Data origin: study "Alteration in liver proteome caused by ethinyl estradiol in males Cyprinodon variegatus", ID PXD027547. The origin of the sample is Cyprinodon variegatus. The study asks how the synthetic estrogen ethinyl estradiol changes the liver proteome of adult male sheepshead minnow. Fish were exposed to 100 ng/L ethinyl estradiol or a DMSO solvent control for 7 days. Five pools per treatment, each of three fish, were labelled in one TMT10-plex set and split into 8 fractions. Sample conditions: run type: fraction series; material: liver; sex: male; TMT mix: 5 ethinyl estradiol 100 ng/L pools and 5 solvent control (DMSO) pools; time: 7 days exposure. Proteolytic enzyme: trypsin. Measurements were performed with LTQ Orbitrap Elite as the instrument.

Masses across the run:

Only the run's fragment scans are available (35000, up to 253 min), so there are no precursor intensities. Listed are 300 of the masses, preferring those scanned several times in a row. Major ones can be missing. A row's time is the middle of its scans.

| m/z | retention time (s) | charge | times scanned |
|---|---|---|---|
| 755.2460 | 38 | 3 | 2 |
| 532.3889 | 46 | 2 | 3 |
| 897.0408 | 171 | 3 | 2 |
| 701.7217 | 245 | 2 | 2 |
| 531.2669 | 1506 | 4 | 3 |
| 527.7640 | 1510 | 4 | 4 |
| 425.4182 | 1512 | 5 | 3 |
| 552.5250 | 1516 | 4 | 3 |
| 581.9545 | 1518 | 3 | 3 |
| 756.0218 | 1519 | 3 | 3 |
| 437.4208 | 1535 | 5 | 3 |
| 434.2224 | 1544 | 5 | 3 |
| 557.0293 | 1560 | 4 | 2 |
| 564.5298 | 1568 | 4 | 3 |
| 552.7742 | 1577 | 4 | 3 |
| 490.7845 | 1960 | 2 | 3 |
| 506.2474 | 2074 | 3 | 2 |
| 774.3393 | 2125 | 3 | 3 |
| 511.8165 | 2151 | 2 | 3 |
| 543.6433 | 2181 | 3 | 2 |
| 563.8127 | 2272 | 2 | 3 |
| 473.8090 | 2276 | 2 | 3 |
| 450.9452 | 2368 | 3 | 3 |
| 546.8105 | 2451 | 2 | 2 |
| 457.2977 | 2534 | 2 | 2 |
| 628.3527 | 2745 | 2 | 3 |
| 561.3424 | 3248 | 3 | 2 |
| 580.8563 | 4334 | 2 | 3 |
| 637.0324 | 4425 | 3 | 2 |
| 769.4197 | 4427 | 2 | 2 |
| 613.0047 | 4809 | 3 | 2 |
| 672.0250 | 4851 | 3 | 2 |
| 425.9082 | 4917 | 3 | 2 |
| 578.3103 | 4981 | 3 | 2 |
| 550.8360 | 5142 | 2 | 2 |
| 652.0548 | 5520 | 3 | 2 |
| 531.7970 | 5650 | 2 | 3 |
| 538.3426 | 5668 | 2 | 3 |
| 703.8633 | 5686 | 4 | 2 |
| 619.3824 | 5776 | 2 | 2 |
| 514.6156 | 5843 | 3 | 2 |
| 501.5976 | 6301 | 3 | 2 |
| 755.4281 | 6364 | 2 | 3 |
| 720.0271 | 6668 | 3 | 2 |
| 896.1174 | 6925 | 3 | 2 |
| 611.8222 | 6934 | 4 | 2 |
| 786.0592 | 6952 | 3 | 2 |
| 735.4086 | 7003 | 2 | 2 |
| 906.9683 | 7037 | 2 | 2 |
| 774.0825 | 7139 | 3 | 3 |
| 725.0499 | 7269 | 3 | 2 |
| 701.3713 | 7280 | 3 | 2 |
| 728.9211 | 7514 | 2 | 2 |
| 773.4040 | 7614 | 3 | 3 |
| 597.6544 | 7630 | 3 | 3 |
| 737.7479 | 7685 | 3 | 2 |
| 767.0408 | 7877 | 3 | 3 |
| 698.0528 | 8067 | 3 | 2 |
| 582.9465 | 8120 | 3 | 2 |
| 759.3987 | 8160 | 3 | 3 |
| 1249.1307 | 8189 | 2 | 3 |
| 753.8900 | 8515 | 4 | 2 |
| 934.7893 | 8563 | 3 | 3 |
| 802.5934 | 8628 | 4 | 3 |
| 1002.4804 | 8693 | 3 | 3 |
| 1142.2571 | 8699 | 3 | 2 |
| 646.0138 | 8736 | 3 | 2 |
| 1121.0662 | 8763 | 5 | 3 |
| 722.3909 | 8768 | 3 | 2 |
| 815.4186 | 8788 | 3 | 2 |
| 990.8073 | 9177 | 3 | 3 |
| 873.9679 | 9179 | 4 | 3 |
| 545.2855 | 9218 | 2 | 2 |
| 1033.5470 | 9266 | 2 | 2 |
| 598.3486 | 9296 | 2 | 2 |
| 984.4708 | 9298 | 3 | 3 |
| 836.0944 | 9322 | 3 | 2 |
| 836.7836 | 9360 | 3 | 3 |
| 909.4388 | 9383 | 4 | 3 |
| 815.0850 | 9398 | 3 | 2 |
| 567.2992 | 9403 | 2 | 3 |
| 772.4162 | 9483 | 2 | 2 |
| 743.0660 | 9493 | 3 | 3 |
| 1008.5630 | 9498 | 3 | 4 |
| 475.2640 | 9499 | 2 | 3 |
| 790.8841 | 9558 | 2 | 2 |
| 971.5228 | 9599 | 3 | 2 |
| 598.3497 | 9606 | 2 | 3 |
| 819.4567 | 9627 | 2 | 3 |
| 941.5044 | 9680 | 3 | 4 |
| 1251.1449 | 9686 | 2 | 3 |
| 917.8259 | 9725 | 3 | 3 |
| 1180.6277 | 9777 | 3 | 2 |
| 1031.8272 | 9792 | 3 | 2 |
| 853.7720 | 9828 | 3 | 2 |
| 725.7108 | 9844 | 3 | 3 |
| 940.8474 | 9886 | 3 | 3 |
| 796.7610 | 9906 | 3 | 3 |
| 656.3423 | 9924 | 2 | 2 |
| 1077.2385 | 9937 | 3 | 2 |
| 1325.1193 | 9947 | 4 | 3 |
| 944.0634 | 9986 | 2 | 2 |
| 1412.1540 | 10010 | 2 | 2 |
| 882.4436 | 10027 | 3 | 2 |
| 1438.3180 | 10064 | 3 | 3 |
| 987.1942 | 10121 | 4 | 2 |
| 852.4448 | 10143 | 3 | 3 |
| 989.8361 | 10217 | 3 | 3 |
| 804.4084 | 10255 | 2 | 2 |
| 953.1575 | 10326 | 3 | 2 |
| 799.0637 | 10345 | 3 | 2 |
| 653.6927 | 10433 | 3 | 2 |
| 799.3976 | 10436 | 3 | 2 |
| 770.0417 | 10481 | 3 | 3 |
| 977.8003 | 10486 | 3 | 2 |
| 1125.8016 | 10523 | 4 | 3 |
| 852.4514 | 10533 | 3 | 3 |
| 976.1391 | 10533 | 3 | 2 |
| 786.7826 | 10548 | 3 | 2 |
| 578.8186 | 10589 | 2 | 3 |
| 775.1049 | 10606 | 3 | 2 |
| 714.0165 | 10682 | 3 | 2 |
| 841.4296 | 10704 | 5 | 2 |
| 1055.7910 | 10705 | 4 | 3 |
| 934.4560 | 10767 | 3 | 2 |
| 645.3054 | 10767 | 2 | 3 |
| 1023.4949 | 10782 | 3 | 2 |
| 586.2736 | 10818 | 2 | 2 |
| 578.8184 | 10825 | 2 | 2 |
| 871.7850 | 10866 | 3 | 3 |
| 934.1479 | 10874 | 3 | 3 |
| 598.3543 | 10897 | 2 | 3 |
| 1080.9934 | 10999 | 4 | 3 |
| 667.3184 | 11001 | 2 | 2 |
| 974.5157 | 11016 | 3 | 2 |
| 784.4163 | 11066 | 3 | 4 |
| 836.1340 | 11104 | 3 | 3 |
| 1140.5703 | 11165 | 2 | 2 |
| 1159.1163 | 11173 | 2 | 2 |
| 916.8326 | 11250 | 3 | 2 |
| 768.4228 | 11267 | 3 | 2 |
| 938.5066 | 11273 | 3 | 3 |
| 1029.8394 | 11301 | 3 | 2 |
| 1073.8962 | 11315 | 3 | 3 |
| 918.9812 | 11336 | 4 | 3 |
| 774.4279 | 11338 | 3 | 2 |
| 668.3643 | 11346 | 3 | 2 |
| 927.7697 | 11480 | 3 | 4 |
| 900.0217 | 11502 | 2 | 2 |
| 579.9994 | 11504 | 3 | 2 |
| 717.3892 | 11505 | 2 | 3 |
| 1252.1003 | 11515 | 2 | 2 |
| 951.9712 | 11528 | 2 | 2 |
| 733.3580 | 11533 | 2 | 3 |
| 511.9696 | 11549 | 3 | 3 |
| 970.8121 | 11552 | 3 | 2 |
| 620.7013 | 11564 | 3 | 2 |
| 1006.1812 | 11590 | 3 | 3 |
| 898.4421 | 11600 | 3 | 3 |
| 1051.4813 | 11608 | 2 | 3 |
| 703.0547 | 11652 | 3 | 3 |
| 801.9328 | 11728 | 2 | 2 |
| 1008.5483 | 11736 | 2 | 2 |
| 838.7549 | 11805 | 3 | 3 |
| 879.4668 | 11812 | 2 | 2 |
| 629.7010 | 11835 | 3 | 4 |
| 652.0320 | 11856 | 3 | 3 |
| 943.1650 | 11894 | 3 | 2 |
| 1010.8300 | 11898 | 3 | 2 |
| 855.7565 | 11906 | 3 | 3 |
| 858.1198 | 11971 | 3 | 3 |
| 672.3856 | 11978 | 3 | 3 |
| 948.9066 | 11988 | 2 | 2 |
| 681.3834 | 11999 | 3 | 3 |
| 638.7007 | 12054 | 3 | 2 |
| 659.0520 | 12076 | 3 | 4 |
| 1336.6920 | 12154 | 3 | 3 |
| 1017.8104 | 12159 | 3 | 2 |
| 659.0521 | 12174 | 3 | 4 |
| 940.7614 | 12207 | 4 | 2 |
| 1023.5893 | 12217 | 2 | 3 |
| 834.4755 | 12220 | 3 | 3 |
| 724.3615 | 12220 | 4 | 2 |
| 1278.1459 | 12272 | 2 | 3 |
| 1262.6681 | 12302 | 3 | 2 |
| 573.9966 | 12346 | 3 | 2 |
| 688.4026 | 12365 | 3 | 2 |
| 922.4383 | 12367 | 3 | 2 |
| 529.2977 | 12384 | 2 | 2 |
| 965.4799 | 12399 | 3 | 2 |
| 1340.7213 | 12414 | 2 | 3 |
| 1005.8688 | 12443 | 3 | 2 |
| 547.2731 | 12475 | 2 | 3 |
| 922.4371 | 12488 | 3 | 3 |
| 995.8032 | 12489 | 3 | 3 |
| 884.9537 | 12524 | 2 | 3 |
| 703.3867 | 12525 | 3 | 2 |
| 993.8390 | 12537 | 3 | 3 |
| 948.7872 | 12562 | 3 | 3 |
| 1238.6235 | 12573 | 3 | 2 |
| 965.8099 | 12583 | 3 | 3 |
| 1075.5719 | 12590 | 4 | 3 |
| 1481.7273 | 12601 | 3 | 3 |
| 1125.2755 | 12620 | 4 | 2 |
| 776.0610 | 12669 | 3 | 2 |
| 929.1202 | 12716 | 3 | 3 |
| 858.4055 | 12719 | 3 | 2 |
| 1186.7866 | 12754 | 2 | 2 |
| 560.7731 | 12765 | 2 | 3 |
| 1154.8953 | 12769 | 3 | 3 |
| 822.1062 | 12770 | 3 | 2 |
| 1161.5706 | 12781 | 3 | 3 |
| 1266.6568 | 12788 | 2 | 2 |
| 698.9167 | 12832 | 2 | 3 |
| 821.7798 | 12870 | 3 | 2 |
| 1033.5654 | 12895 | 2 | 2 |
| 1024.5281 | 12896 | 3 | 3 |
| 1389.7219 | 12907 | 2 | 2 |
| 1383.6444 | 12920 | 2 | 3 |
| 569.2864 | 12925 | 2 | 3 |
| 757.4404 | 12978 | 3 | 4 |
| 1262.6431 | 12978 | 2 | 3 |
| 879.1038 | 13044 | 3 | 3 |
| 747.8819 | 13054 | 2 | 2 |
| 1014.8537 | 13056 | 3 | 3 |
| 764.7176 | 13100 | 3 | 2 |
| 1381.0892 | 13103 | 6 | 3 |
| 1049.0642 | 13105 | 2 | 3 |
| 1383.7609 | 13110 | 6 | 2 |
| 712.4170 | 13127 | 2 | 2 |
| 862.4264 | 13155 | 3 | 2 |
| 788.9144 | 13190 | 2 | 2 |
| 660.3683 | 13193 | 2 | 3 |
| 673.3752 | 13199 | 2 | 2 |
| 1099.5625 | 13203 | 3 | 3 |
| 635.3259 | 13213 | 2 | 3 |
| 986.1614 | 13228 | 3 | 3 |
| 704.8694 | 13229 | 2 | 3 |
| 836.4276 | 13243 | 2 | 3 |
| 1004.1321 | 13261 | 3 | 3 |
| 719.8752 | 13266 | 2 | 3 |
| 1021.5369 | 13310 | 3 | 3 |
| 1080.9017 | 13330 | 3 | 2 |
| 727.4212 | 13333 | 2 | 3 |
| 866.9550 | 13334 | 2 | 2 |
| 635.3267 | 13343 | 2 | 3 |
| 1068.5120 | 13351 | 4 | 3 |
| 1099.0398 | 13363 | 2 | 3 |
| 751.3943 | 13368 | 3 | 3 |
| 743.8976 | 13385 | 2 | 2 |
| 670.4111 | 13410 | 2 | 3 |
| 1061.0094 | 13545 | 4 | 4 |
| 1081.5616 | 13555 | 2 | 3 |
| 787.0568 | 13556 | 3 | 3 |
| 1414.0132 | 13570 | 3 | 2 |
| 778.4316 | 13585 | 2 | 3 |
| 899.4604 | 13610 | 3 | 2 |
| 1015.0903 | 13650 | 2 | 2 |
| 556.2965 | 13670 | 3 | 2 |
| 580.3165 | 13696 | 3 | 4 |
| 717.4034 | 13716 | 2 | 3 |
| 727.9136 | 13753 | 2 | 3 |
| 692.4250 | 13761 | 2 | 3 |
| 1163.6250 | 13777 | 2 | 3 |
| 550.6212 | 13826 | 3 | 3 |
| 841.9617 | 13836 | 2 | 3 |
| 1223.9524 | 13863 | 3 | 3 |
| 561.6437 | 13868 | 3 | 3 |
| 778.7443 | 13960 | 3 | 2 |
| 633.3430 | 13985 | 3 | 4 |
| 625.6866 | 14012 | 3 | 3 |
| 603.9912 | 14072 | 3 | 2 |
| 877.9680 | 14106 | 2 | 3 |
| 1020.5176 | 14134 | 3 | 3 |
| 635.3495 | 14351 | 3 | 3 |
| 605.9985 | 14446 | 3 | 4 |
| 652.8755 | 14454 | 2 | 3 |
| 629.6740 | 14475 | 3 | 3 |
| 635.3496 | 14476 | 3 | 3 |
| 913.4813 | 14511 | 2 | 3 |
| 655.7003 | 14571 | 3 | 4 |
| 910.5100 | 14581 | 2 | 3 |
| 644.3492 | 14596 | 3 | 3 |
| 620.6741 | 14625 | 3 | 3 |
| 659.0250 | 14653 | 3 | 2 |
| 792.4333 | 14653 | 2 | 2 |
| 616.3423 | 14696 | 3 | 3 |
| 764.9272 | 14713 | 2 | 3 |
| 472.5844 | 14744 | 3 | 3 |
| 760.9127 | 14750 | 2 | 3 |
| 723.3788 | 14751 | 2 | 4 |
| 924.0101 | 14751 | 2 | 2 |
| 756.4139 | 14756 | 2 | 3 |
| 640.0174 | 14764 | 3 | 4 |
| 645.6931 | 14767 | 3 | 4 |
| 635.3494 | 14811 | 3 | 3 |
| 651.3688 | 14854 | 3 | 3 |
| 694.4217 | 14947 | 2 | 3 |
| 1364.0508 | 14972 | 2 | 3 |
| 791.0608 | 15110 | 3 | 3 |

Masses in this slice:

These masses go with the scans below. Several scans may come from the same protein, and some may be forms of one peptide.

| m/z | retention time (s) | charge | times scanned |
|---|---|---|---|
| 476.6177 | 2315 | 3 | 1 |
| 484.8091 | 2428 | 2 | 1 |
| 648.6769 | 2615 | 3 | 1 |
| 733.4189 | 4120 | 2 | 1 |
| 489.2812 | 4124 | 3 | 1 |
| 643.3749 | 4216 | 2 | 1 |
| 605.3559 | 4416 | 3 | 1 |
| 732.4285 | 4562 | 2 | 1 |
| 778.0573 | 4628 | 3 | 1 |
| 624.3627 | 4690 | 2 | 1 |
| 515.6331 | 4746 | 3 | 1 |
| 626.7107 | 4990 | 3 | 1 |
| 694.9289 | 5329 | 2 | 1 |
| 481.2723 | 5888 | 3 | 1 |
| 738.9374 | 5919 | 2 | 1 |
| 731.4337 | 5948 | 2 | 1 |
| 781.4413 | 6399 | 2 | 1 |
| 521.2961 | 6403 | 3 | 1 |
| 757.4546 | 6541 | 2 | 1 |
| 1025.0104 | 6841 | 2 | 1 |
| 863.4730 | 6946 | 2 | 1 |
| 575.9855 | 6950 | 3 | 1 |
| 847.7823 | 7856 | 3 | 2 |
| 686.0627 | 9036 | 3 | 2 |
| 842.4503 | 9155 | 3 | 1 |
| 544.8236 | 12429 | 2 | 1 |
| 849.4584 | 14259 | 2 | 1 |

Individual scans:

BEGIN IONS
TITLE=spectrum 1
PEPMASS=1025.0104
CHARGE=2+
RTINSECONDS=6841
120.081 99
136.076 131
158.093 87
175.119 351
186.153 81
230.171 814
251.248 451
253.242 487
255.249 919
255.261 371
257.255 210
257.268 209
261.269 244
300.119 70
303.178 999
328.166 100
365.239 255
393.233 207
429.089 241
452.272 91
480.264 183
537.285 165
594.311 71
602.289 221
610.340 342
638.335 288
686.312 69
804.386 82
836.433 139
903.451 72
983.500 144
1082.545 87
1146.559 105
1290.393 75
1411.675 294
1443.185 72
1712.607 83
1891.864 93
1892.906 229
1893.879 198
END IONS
Ranking:
- [+229.1629]-YSGTPTFYVTTPSDGAR [0.99]
From: Galactokinase (A0A3Q2GA27)
Fragment annotation:
120.081 → imm. F
136.076 → imm. Y
158.093 → y1-NH3
175.119 → y1
230.171 → intact tag
300.119 → internal PSD
303.178 → y3
365.239 → a1
393.233 → b1
452.272 → a2
480.264 → b2
537.285 → b3
602.289 → y6
610.340 → a4
638.335 → b4
686.312 → y7-NH3
804.386 → y8
836.433 → b6
903.451 → y9
983.500 → b7
1146.559 → b8
1411.675 → y13

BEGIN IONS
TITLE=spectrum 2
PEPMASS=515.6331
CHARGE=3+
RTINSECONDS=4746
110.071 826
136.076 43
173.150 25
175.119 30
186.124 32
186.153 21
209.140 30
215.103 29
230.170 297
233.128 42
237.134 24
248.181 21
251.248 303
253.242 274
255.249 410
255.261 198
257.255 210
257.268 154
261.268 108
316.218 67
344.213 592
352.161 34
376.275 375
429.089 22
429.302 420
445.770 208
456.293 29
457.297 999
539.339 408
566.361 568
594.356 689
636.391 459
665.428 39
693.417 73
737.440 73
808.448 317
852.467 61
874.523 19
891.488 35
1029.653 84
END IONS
Ranking:
- [+229.1629]-NIHVDTPYK[+229.1629] [0.99]
From: Dolichyl-diphosphooligosaccharide--protein glycosyltransferase subunit 1 (A0A3Q2GGC5)
Fragment annotation:
110.071 → imm. H
136.076 → imm. Y
209.140 → internal HV-CO
215.103 → internal VD
230.170 → intact tag
237.134 → internal HV
316.218 → a1
344.213 → b1
352.161 → internal HVD
376.275 → y1
429.302 → a2
457.297 → b2
539.339 → y2
566.361 → a3
594.356 → b3
636.391 → y3
737.440 → y4
808.448 → b5
852.467 → y5
891.488 → b6-H2O

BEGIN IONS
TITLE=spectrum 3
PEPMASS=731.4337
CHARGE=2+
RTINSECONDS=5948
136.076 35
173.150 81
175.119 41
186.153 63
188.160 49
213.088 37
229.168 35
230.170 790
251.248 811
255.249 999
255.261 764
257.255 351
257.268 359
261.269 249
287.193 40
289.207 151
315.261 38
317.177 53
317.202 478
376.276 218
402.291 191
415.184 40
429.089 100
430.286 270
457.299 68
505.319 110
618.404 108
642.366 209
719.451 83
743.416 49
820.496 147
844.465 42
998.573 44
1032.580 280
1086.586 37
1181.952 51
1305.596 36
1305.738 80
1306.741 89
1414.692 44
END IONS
Ranking:
- [+229.1629]-SLPDTTLEK[+229.1629] [0.99]
From: Apolipoprotein D (A0A3Q2E7T3)
Fragment annotation:
230.170 → intact tag
289.207 → a1
317.202 → b1
376.276 → y1
402.291 → a2
415.184 → internal PDTT
430.286 → b2
505.319 → y2
618.404 → y3
642.366 → b4
719.451 → y4
743.416 → b5
820.496 → y5
844.465 → b6
1032.580 → y7
1086.586 → b8

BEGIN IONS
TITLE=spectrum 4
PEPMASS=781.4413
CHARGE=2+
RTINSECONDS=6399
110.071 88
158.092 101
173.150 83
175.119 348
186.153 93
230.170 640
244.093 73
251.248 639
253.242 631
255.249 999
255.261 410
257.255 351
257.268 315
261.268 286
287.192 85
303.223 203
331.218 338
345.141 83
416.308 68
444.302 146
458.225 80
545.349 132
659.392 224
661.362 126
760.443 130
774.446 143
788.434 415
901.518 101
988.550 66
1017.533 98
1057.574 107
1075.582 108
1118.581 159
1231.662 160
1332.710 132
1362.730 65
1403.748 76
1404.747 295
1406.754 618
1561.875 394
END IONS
Ranking:
- [+229.1629]-TLTNEISSLQAR [0.99]
From: Dolichyl-diphosphooligosaccharide--protein glycosyltransferase subunit 1 (A0A3Q2GGC5)
Fragment annotation:
158.092 → y1-NH3
175.119 → y1
230.170 → intact tag
303.223 → a1
331.218 → b1
345.141 → internal TNE
416.308 → a2
444.302 → b2
458.225 → internal LTNE
545.349 → b3
659.392 → b4
661.362 → y6
760.443 → a5
774.446 → y7
788.434 → b5
901.518 → b6
988.550 → b7
1017.533 → y9
1057.574 → b8-H2O
1075.582 → b8
1118.581 → y10
1231.662 → y11
1561.875 → p

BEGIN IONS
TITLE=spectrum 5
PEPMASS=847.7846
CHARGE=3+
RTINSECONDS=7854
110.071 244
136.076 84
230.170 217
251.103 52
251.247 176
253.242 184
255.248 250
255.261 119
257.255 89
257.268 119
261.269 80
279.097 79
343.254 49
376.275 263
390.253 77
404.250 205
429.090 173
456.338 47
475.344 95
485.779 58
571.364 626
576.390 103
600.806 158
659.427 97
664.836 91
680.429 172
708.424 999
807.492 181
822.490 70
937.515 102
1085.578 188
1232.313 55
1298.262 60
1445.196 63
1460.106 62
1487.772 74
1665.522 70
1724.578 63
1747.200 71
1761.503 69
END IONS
Ranking:
- [+229.1629]-LIDHVYDDQVIDYM[+15.9949]TVK[+229.1629] [0.99]
From: Dolichyl-diphosphooligosaccharide--protein glycosyltransferase subunit 1 (A0A3Q2GGC5)
Fragment annotation:
110.071 → imm. H
136.076 → imm. Y
230.170 → intact tag
251.103 → internal YD-CO
279.097 → internal YD
343.254 → b1
376.275 → y1
404.250 → b5^2+
456.338 → b2
475.344 → y2
485.779 → b6^2+
571.364 → b3
576.390 → y3
600.806 → b8^2+
659.427 → y4-CH4SO
664.836 → b9^2+
680.429 → a4
708.424 → b4
807.492 → b5
822.490 → y5-CH4SO
937.515 → y6-CH4SO
1085.578 → b7

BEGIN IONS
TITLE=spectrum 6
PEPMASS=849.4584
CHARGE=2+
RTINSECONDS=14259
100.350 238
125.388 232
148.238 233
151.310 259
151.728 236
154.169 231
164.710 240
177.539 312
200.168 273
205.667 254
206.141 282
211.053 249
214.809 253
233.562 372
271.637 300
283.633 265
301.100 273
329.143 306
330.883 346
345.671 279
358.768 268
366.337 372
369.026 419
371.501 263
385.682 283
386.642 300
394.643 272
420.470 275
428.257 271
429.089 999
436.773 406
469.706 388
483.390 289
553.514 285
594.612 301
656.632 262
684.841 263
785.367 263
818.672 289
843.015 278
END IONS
Ranking: no peptide assigned

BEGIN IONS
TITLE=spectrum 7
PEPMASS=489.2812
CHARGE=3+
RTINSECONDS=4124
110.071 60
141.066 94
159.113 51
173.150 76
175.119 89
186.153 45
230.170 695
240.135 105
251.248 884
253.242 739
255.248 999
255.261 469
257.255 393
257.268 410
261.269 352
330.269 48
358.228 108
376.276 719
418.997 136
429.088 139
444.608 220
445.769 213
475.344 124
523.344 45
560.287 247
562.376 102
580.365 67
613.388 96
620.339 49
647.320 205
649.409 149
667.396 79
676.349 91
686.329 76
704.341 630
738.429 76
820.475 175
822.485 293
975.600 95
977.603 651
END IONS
Ranking:
- [+229.1629]-QSDSGISSVK[+229.1629] [0.99]
From: Dolichyl-diphosphooligosaccharide--protein glycosyltransferase subunit 1 (A0A3Q2GGC5)
Fragment annotation:
230.170 → intact tag
358.228 → b1
376.276 → y1
475.344 → y2
560.287 → b3
562.376 → y3
647.320 → b4
649.409 → y4
676.349 → a5
686.329 → b5-H2O
704.341 → b5

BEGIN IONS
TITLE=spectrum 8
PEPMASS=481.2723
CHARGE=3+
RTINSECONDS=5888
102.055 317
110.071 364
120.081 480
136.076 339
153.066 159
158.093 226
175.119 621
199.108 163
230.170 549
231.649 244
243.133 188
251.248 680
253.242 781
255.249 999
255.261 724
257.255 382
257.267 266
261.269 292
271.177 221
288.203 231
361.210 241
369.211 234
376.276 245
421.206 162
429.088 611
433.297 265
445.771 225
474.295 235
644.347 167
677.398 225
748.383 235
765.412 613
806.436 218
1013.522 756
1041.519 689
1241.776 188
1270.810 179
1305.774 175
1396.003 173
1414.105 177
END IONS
Ranking:
- [+229.1629]-RYSEFELLR [0.90]
From: Sorting nexin 4 (A0A3Q2G300)
Fragment annotation:
102.055 → imm. E
120.081 → imm. F
136.076 → imm. Y
158.093 → y1-NH3
175.119 → y1
230.170 → intact tag
271.177 → y2-NH3
288.203 → y2
677.398 → y5
748.383 → b4-NH3
765.412 → b4
806.436 → y6
1013.522 → a6
1041.519 → b6

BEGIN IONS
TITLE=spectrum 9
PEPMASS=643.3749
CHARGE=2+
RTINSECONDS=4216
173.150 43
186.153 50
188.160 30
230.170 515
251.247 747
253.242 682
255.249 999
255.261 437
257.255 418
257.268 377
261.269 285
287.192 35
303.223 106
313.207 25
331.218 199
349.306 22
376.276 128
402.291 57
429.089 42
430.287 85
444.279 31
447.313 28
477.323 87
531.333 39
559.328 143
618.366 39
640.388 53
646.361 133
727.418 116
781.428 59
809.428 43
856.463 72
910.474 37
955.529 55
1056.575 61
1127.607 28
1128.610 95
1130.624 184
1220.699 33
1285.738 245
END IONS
Ranking:
- [+229.1629]-TVESYTK[+229.1629] [0.99]
From: Dolichyl-diphosphooligosaccharide--protein glycosyltransferase subunit 1 (A0A3Q2GGC5)
Fragment annotation:
230.170 → intact tag
303.223 → a1
331.218 → b1
376.276 → y1
402.291 → a2
430.287 → b2
477.323 → y2
531.333 → a3
559.328 → b3
618.366 → a4
640.388 → y3
646.361 → b4
727.418 → y4
781.428 → a5
809.428 → b5
856.463 → y5
910.474 → b6
955.529 → y6
1285.738 → p

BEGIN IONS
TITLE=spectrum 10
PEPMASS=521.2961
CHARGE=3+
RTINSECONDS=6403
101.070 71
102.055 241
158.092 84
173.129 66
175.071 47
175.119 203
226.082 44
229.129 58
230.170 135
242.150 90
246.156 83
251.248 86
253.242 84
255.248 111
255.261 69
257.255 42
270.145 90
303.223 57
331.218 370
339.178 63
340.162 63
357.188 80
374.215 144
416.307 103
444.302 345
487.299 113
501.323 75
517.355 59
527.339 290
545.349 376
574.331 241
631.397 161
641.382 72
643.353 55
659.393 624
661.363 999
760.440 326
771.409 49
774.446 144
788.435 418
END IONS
Same neutral mass as scan 4, in a different charge state and at about the same time. The peaks in common include that scan's b1, b2, b3, b4, b5, y1, y6 and y7.
Ranking:
- [+229.1629]-TLTNEISSLQAR [0.99]
From: Dolichyl-diphosphooligosaccharide--protein glycosyltransferase subunit 1 (A0A3Q2GGC5)
Fragment annotation:
101.070 → imm. Q
102.055 → imm. E
158.092 → y1-NH3
175.071 → internal SS
175.119 → y1
229.129 → y2-NH3
230.170 → intact tag
242.150 → internal LQ
246.156 → y2
303.223 → a1
331.218 → b1
357.188 → y3-NH3
374.215 → y3
416.307 → a2
444.302 → b2
487.299 → y4
517.355 → a3
527.339 → b3-H2O
545.349 → b3
574.331 → y5
631.397 → a4
641.382 → b4-H2O
643.353 → y6-H2O
659.393 → b4
661.363 → y6
760.440 → a5
771.409 → b5-NH3
774.446 → y7
788.435 → b5

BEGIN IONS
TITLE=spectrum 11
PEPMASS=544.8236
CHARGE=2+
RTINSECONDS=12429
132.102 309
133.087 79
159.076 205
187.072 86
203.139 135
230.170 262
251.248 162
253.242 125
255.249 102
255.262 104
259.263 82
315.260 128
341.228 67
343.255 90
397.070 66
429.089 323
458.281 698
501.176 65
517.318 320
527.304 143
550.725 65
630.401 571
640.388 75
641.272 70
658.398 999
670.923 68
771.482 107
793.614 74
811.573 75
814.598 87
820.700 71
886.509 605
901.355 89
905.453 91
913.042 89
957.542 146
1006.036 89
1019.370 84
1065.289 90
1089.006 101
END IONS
Ranking:
- [+229.1629]-IDSLLDAL [0.99]
From: Dolichyl-diphosphooligosaccharide--protein glycosyltransferase subunit 1 (A0A3Q2GGC5)
Fragment annotation:
132.102 → y1
159.076 → internal DA-CO
187.072 → internal DA
203.139 → y2
230.170 → intact tag
315.260 → a1
343.255 → b1
458.281 → b2
517.318 → a3
527.304 → b3-H2O
630.401 → a4
640.388 → b4-H2O
658.398 → b4
771.482 → b5
886.509 → b6
957.542 → b7

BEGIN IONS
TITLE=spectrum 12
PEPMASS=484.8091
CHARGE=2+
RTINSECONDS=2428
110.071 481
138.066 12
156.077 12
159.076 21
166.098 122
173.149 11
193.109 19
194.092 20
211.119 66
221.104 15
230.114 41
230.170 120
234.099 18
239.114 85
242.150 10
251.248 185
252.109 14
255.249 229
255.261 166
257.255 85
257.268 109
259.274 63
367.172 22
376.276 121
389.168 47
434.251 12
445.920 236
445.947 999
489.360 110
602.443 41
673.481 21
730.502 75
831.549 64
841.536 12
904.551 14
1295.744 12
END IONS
Ranking:
- HTGAILK[+229.1629] [0.99]
From: Dolichyl-diphosphooligosaccharide--protein glycosyltransferase subunit 1 (A0A3Q2GGC5)
Fragment annotation:
110.071 → imm. H
211.119 → a2
221.104 → b2-H2O
230.114 → internal TGA
230.170 → intact tag
239.114 → b2
242.150 → internal GAI
367.172 → b4
376.276 → y1
489.360 → y2
602.443 → y3
673.481 → y4
730.502 → y5
831.549 → y6

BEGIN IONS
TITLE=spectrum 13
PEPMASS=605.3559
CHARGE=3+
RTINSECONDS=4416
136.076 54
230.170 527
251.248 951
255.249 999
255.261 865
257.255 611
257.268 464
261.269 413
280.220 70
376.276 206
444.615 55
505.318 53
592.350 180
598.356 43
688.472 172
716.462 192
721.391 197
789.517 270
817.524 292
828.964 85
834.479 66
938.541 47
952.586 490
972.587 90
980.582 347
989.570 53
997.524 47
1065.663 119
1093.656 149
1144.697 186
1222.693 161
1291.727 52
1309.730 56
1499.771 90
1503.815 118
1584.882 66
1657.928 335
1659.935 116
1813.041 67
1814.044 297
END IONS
Ranking:
- [+229.1629]-K[+229.1629]ETYIESEK[+229.1629] [0.99]
From: Dolichyl-diphosphooligosaccharide--protein glycosyltransferase subunit 1 (A0A3Q2GGC5)
Fragment annotation:
136.076 → imm. Y
230.170 → intact tag
376.276 → y1
505.318 → y2
592.350 → y3
688.472 → a2
716.462 → b2
721.391 → y4
789.517 → a3
817.524 → b3
834.479 → y5
952.586 → a4
980.582 → b4
997.524 → y6
1065.663 → a5
1093.656 → b5
1222.693 → b6
1291.727 → b7-H2O
1309.730 → b7
1814.044 → p

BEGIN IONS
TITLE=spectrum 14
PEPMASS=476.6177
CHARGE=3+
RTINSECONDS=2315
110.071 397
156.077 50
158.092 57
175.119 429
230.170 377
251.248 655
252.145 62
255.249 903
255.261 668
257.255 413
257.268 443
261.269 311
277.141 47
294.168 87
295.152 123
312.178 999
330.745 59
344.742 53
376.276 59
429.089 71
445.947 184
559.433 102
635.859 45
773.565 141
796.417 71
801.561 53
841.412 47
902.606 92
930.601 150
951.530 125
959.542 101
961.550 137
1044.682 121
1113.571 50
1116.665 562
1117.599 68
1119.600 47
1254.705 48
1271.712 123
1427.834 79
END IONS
Ranking:
- [+229.1629]-K[+229.1629]TLEADHR [0.99]
From: Dolichyl-diphosphooligosaccharide--protein glycosyltransferase subunit 1 (A0A3Q2GGC5)
Fragment annotation:
110.071 → imm. H
158.092 → y1-NH3
175.119 → y1
230.170 → intact tag
294.168 → y2-H2O
295.152 → y2-NH3
312.178 → y2
344.742 → b2^2+
559.433 → a1
773.565 → a3
801.561 → b3
841.412 → y7
902.606 → a4
930.601 → b4
1116.665 → b6
1427.834 → p

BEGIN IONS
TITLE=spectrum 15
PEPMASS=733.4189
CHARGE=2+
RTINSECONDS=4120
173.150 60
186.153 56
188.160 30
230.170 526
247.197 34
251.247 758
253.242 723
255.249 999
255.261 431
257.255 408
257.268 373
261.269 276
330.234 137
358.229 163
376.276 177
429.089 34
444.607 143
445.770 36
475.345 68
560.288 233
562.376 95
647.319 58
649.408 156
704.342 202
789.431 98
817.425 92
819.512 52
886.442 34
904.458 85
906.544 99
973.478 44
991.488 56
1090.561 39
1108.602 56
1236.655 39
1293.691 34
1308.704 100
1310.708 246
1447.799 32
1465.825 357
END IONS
Same neutral mass as scan 7, at another charge and at about the same time. Recurring here: scan 7's b1, b3, b4, b5, y1, y2, y3 and y4.
Ranking:
- [+229.1629]-QSDSGISSVK[+229.1629] [0.99]
From: Dolichyl-diphosphooligosaccharide--protein glycosyltransferase subunit 1 (A0A3Q2GGC5)
Fragment annotation:
230.170 → intact tag
330.234 → a1
358.229 → b1
376.276 → y1
475.345 → y2
560.288 → b3
562.376 → y3
647.319 → b4
649.408 → y4
704.342 → b5
789.431 → a6
817.425 → b6
819.512 → y6
886.442 → b7-H2O
904.458 → b7
906.544 → y7
973.478 → b8-H2O
991.488 → b8
1090.561 → b9
1108.602 → y9
1465.825 → p

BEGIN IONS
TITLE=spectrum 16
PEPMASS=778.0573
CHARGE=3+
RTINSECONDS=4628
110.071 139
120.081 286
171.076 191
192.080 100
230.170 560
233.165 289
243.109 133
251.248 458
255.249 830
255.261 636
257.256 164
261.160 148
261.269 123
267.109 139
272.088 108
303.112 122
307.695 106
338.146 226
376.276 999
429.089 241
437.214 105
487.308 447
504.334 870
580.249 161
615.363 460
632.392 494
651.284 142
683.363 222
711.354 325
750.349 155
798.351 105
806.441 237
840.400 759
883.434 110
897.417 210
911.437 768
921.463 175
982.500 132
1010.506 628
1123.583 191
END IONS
Ranking: not identified

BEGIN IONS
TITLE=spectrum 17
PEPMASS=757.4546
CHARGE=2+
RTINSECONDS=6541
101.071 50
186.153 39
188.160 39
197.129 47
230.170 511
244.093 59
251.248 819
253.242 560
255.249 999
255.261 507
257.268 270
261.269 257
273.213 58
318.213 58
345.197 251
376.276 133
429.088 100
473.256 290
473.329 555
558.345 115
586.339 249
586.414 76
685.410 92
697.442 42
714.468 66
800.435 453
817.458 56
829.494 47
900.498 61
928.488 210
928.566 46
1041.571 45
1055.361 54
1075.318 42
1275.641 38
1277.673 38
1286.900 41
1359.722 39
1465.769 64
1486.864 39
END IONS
Ranking:
- [+229.1629]-DQLVDQLPK[+229.1629] [0.99]
From: FAD synthase (A0A3Q2DK69)
Fragment annotation:
101.071 → imm. Q
230.170 → intact tag
345.197 → b1
376.276 → y1
473.256 → b2
473.329 → y2
558.345 → a3
586.339 → b3
586.414 → y3
685.410 → b4
697.442 → y4-NH3
714.468 → y4
800.435 → b5
829.494 → y5
900.498 → a6
928.488 → b6
928.566 → y6
1041.571 → b7

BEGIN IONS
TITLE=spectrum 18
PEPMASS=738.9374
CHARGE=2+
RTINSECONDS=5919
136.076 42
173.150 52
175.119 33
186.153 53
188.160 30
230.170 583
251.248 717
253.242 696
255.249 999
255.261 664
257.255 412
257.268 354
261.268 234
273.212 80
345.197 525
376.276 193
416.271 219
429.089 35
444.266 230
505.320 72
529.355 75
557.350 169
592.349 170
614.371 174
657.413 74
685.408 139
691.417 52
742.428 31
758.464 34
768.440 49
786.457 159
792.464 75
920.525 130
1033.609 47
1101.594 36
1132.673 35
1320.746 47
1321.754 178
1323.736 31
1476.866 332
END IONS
Ranking:
- [+229.1629]-DVLGATVSEK[+229.1629] [0.99]
From: Methylmalonyl-CoA epimerase, mitochondrial (A0A3Q2D4N8)
Fragment annotation:
230.170 → intact tag
345.197 → b1
376.276 → y1
416.271 → a2
444.266 → b2
505.320 → y2
529.355 → a3
557.350 → b3
592.349 → y3
614.371 → b4
657.413 → a5
685.408 → b5
691.417 → y4
758.464 → a6
768.440 → b6-H2O
786.457 → b6
792.464 → y5
920.525 → y7
1033.609 → y8
1101.594 → b9
1132.673 → y9
1476.866 → p

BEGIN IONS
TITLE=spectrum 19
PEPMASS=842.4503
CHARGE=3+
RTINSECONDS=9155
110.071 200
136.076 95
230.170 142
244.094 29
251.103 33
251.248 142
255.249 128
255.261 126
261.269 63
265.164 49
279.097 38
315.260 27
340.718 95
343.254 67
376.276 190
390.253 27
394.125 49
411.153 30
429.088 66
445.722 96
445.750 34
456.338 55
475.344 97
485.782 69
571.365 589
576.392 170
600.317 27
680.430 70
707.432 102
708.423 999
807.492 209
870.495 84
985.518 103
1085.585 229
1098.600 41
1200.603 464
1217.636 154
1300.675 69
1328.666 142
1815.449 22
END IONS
Against scan 5, this peptide measures about 16.00 Da lighter. Recurring here: scan 5's b3, b4, b5, b6^2+, b7, y1, y2 and y3.
Ranking:
- [+229.1629]-LIDHVYDDQVIDYMTVK[+229.1629] [0.99]
From: Dolichyl-diphosphooligosaccharide--protein glycosyltransferase subunit 1 (A0A3Q2GGC5)
Fragment annotation:
110.071 → imm. H
136.076 → imm. Y
230.170 → intact tag
244.094 → internal DQ
251.103 → internal YD-CO
279.097 → internal YD
315.260 → a1
343.254 → b1
376.276 → y1
394.125 → internal YDD
456.338 → b2
475.344 → y2
485.782 → b6^2+
571.365 → b3
576.392 → y3
680.430 → a4
707.432 → y4
708.423 → b4
807.492 → b5
870.495 → y5
985.518 → y6
1085.585 → b7
1098.600 → y7
1200.603 → b8
1300.675 → a9
1328.666 → b9

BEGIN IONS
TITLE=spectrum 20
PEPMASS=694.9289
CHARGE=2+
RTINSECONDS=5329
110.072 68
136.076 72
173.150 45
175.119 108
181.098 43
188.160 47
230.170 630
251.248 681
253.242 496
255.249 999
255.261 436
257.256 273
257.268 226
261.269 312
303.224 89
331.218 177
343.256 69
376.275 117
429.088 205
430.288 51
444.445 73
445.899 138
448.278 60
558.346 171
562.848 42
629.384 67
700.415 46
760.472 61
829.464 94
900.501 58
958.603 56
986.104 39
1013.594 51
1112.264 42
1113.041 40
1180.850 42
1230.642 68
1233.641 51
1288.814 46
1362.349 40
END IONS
Ranking:
- [+229.1629]-TVQAAEALK[+229.1629] [0.99]
From: Galactokinase (A0A3Q2GA27)
Fragment annotation:
230.170 → intact tag
303.224 → a1
331.218 → b1
376.275 → y1
430.288 → b2
558.346 → b3
629.384 → b4
700.415 → b5
760.472 → y5
829.464 → b6
900.501 → b7
1013.594 → b8

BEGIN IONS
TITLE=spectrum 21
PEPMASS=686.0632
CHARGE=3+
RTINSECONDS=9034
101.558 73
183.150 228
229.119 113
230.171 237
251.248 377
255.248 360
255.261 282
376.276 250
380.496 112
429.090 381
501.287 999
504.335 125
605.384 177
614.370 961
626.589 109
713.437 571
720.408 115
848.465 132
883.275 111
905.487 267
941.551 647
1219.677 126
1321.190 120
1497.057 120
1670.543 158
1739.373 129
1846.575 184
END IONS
Ranking:
- [+229.1629]-GVDIVLDPLGGADTQK[+229.1629] [0.99]
From: Vesicle amine transport 1 (A0A3Q2DHR2)
Fragment annotation:
229.119 → internal DI
230.171 → intact tag
376.276 → y1
501.287 → b3
504.335 → y2
605.384 → y3
614.370 → b4
713.437 → b5
720.408 → y4
848.465 → y6
905.487 → y7
941.551 → b7

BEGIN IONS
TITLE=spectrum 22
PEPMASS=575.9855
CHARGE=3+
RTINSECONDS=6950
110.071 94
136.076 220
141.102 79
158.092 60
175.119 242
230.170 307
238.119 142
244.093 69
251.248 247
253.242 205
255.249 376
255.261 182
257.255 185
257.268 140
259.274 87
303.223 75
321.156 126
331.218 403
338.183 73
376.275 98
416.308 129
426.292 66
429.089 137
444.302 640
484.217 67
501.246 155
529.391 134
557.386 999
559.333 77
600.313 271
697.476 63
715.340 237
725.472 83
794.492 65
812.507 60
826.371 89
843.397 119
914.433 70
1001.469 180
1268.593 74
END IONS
Ranking:
- [+229.1629]-TILPASAQDVYYR [0.99]
From: Dolichyl-diphosphooligosaccharide--protein glycosyltransferase subunit 1 (A0A3Q2GGC5)
Fragment annotation:
136.076 → imm. Y
158.092 → y1-NH3
175.119 → y1
230.170 → intact tag
244.093 → internal QD
303.223 → a1
321.156 → y2-NH3
331.218 → b1
338.183 → y2
416.308 → a2
426.292 → b2-H2O
444.302 → b2
484.217 → y3-NH3
501.246 → y3
529.391 → a3
557.386 → b3
600.313 → y4
697.476 → a5
715.340 → y5
725.472 → b5
794.492 → b6-H2O
812.507 → b6
826.371 → y6-NH3
843.397 → y6
914.433 → y7
1001.469 → y8

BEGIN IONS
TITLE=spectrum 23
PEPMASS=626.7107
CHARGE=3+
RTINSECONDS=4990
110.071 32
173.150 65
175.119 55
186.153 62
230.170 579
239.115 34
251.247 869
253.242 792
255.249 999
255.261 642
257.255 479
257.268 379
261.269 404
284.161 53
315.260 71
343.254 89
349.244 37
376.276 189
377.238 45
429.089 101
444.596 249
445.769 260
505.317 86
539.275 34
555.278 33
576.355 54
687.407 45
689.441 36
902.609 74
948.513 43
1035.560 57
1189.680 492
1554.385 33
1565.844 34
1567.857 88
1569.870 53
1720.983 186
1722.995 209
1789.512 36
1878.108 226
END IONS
Ranking:
- [+229.1629]-LK[+229.1629]TEGSDLAEK[+229.1629] [0.90]
From: Dolichyl-diphosphooligosaccharide--protein glycosyltransferase subunit 1 (A0A3Q2GGC5)
Fragment annotation:
230.170 → intact tag
315.260 → a1
343.254 → b1
376.276 → y1
505.317 → y2
576.355 → y3
687.407 → b9^2+
689.441 → y4
948.513 → y7
1189.680 → b7
1878.108 → p

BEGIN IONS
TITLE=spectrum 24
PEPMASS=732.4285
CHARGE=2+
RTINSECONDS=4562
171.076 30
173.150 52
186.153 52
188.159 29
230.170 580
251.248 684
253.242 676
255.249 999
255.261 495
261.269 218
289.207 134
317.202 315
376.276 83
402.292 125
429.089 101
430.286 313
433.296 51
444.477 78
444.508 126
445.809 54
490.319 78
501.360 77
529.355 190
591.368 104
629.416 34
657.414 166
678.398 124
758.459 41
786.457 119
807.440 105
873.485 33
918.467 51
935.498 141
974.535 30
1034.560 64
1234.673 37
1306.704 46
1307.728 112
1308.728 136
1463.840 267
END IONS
Ranking:
- [+229.1629]-SLVQESTGGK[+229.1629] [0.99]
From: Solute carrier family 26 member 5 (A0A3Q2G8W5)
Fragment annotation:
230.170 → intact tag
289.207 → a1
317.202 → b1
376.276 → y1
402.292 → a2
430.286 → b2
433.296 → y2
490.319 → y3
501.360 → a3
529.355 → b3
591.368 → y4
629.416 → a4
657.414 → b4
678.398 → y5
758.459 → a5
786.457 → b5
807.440 → y6
873.485 → b6
918.467 → y7-NH3
935.498 → y7
974.535 → b7
1034.560 → y8
1463.840 → p

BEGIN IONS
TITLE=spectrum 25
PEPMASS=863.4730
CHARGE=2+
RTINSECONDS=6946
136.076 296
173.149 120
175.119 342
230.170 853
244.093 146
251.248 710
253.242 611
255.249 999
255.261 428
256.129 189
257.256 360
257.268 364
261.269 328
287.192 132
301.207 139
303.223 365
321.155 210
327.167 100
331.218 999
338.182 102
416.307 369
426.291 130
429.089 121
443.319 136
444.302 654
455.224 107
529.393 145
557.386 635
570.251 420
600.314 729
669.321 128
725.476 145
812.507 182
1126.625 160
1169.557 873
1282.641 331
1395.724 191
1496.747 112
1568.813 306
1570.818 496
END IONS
Same neutral mass as scan 22, at another charge and at about the same time. The peaks in common include scan 22's b1, b2, b3, b5, b6, y1, y2 and y4.
Ranking:
- [+229.1629]-TILPASAQDVYYR [0.99]
From: Dolichyl-diphosphooligosaccharide--protein glycosyltransferase subunit 1 (A0A3Q2GGC5)
Fragment annotation:
136.076 → imm. Y
175.119 → y1
230.170 → intact tag
244.093 → internal QD
256.129 → internal PAS
303.223 → a1
321.155 → y2-NH3
327.167 → internal PASA
331.218 → b1
338.182 → y2
416.307 → a2
426.291 → b2-H2O
444.302 → b2
455.224 → internal PASAQ
529.393 → a3
557.386 → b3
570.251 → internal PASAQD
600.314 → y4
725.476 → b5
812.507 → b6
1126.625 → b9
1169.557 → y10
1282.641 → y11
1395.724 → y12

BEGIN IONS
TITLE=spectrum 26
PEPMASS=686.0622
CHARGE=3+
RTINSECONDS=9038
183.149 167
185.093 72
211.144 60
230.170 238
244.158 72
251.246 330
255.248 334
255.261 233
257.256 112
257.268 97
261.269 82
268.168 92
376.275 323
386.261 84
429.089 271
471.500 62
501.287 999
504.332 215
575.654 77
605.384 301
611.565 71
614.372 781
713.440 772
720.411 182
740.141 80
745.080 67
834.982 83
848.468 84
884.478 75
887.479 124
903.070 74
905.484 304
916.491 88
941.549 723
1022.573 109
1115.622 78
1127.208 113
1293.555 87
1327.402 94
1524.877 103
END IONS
The same precursor as scan 21 and at about the same time. Shared peaks include that scan's b5, b7, y1, y2, y3, y4, y6 and y7.
Ranking:
- [+229.1629]-GVDIVLDPLGGADTQK[+229.1629] [0.99]
From: Vesicle amine transport 1 (A0A3Q2DHR2)
Fragment annotation:
183.149 → internal PL-CO
211.144 → internal PL
230.170 → intact tag
244.158 → y2-NH3^2+
268.168 → internal PLG
376.275 → y1
386.261 → b2
501.287 → b3
504.332 → y2
605.384 → y3
614.372 → b4
713.440 → b5
720.411 → y4
848.468 → y6
887.479 → y7-H2O
905.484 → y7
941.549 → b7
1115.622 → y9

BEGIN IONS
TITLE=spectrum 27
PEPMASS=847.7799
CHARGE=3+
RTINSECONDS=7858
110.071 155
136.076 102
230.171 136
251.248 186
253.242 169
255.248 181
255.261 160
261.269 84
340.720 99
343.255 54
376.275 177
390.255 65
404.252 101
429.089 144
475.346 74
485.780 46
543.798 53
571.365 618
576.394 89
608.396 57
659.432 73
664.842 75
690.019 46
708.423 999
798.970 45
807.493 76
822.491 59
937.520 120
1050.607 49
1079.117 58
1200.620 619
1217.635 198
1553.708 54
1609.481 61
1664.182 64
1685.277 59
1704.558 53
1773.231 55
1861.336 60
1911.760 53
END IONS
Same precursor as scan 5 and at about the same time. Shared peaks include that scan's b4, b5, b5^2+, b6^2+, b9^2+, y1, y2 and y3.
Ranking:
- [+229.1629]-LIDHVYDDQVIDYM[+15.9949]TVK[+229.1629] [0.99]
From: Dolichyl-diphosphooligosaccharide--protein glycosyltransferase subunit 1 (A0A3Q2GGC5)
Fragment annotation:
110.071 → imm. H
136.076 → imm. Y
230.171 → intact tag
343.255 → b1
376.275 → y1
404.252 → b5^2+
475.346 → y2
485.780 → b6^2+
571.365 → b3
576.394 → y3
659.432 → y4-CH4SO
664.842 → b9^2+
708.423 → b4
807.493 → b5
822.491 → y5-CH4SO
937.520 → y6-CH4SO
1050.607 → y7-CH4SO
1200.620 → b8

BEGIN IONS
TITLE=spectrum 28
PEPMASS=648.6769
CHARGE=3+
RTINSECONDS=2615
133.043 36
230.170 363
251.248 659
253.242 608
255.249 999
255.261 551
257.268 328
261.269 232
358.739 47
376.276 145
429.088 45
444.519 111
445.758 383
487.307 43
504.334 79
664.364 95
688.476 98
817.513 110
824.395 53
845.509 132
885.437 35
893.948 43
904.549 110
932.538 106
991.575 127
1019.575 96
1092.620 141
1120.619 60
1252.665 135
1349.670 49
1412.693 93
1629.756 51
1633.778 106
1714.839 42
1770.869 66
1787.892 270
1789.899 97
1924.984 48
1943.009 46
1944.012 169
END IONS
Ranking:
- [+229.1629]-K[+229.1629]EESSTC[+57.0215]C[+57.0215]QK[+229.1629] [0.99]
From: Solute carrier family 26 member 5 (A0A3Q2G8W5)
Fragment annotation:
133.043 → imm. C(cam)
230.170 → intact tag
358.739 → b2^2+
376.276 → y1
487.307 → y2-NH3
504.334 → y2
664.364 → y3
688.476 → a2
817.513 → a3
824.395 → y4
845.509 → b3
904.549 → a4
932.538 → b4
991.575 → a5
1019.575 → b5
1120.619 → b6
1944.012 → p

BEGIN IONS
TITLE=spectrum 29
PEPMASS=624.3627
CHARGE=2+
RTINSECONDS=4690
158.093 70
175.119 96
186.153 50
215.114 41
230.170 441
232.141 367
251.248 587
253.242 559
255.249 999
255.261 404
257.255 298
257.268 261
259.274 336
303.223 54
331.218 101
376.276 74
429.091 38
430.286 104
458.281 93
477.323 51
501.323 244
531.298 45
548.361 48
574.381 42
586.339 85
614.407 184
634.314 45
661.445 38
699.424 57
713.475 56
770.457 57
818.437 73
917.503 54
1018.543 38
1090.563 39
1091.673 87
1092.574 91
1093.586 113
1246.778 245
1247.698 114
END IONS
Ranking:
- [+229.1629]-TVAIVTSDGR [0.99]
From: U6 snRNA-associated Sm-like protein LSm8 (LSM8, A0A3Q2DFS3)
Fragment annotation:
158.093 → y1-NH3
175.119 → y1
215.114 → y2-NH3
230.170 → intact tag
232.141 → y2
303.223 → a1
331.218 → b1
430.286 → b2
501.323 → b3
614.407 → b4
634.314 → y6
713.475 → b5
818.437 → y8
917.503 → y9

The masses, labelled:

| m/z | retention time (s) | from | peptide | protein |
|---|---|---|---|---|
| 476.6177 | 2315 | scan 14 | [+229.1629]-K[+229.1629]TLEADHR | Dolichyl-diphosphooligosaccharide--protein glycosyltransferase subunit 1 (A0A3Q2GGC5) |
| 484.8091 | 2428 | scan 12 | HTGAILK[+229.1629] | Dolichyl-diphosphooligosaccharide--protein glycosyltransferase subunit 1 (A0A3Q2GGC5) |
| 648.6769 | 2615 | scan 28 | [+229.1629]-K[+229.1629]EESSTC[+57.0215]C[+57.0215]QK[+229.1629] | Solute carrier family 26 member 5 (A0A3Q2G8W5) |
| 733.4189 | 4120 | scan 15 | [+229.1629]-QSDSGISSVK[+229.1629] | Dolichyl-diphosphooligosaccharide--protein glycosyltransferase subunit 1 (A0A3Q2GGC5) |
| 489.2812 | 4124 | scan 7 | [+229.1629]-QSDSGISSVK[+229.1629] | Dolichyl-diphosphooligosaccharide--protein glycosyltransferase subunit 1 (A0A3Q2GGC5) |
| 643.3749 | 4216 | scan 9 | [+229.1629]-TVESYTK[+229.1629] | Dolichyl-diphosphooligosaccharide--protein glycosyltransferase subunit 1 (A0A3Q2GGC5) |
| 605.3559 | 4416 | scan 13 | [+229.1629]-K[+229.1629]ETYIESEK[+229.1629] | Dolichyl-diphosphooligosaccharide--protein glycosyltransferase subunit 1 (A0A3Q2GGC5) |
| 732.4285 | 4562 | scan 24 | [+229.1629]-SLVQESTGGK[+229.1629] | Solute carrier family 26 member 5 (A0A3Q2G8W5) |
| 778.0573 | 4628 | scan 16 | not assigned | - |
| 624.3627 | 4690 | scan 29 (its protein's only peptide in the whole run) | [+229.1629]-TVAIVTSDGR | LSM8 (rests on one peptide) |
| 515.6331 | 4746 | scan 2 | [+229.1629]-NIHVDTPYK[+229.1629] | Dolichyl-diphosphooligosaccharide--protein glycosyltransferase subunit 1 (A0A3Q2GGC5) |
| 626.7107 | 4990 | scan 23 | [+229.1629]-LK[+229.1629]TEGSDLAEK[+229.1629] | Dolichyl-diphosphooligosaccharide--protein glycosyltransferase subunit 1 (A0A3Q2GGC5) |
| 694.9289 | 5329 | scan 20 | [+229.1629]-TVQAAEALK[+229.1629] | Galactokinase (A0A3Q2GA27) |
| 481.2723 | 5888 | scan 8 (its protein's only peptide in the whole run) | [+229.1629]-RYSEFELLR | Sorting nexin 4 (A0A3Q2G300) (rests on one peptide) |
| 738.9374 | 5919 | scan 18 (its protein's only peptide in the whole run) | [+229.1629]-DVLGATVSEK[+229.1629] | Methylmalonyl-CoA epimerase, mitochondrial (A0A3Q2D4N8) (rests on one peptide) |
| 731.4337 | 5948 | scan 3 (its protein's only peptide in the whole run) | [+229.1629]-SLPDTTLEK[+229.1629] | Apolipoprotein D (A0A3Q2E7T3) (rests on one peptide) |
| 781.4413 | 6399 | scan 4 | [+229.1629]-TLTNEISSLQAR | Dolichyl-diphosphooligosaccharide--protein glycosyltransferase subunit 1 (A0A3Q2GGC5) |
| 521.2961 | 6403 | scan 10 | [+229.1629]-TLTNEISSLQAR | Dolichyl-diphosphooligosaccharide--protein glycosyltransferase subunit 1 (A0A3Q2GGC5) |
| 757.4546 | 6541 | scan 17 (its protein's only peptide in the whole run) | [+229.1629]-DQLVDQLPK[+229.1629] | FAD synthase (A0A3Q2DK69) (rests on one peptide) |
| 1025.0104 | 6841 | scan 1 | [+229.1629]-YSGTPTFYVTTPSDGAR | Galactokinase (A0A3Q2GA27) |
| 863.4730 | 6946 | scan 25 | [+229.1629]-TILPASAQDVYYR | Dolichyl-diphosphooligosaccharide--protein glycosyltransferase subunit 1 (A0A3Q2GGC5) |
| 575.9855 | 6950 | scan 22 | [+229.1629]-TILPASAQDVYYR | Dolichyl-diphosphooligosaccharide--protein glycosyltransferase subunit 1 (A0A3Q2GGC5) |
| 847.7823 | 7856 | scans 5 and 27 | [+229.1629]-LIDHVYDDQVIDYM[+15.9949]TVK[+229.1629] | Dolichyl-diphosphooligosaccharide--protein glycosyltransferase subunit 1 (A0A3Q2GGC5) |
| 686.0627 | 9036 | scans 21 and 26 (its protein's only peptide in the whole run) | [+229.1629]-GVDIVLDPLGGADTQK[+229.1629] | Vesicle amine transport 1 (A0A3Q2DHR2) (rests on one peptide) |
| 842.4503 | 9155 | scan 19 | [+229.1629]-LIDHVYDDQVIDYMTVK[+229.1629] | Dolichyl-diphosphooligosaccharide--protein glycosyltransferase subunit 1 (A0A3Q2GGC5) |
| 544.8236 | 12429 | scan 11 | [+229.1629]-IDSLLDAL | Dolichyl-diphosphooligosaccharide--protein glycosyltransferase subunit 1 (A0A3Q2GGC5) |
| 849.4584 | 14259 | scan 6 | not assigned | - |

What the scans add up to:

- Scans 1 and 20: 2 peptides of Galactokinase (A0A3Q2GA27). These scans cover residues 289-297 and 373-389 of its 394 residues.
- Scans 2, 4, 5, 7, 9, 10, 11, 12, 13, 14, 15, 19, 22, 23, 25 and 27: 11 peptides of Dolichyl-diphosphooligosaccharide--protein glycosyltransferase subunit 1 (A0A3Q2GGC5). These scans cover residues 174-180, 245-251, 262-271, 275-287, 348-364, 373-381, 510-540, 572-580 and 593-600 of its 600 residues.
- Scans 24 and 28: 2 peptides of Solute carrier family 26 member 5 (A0A3Q2G8W5). These scans cover residues 41-50 and 410-419 of its 740 residues.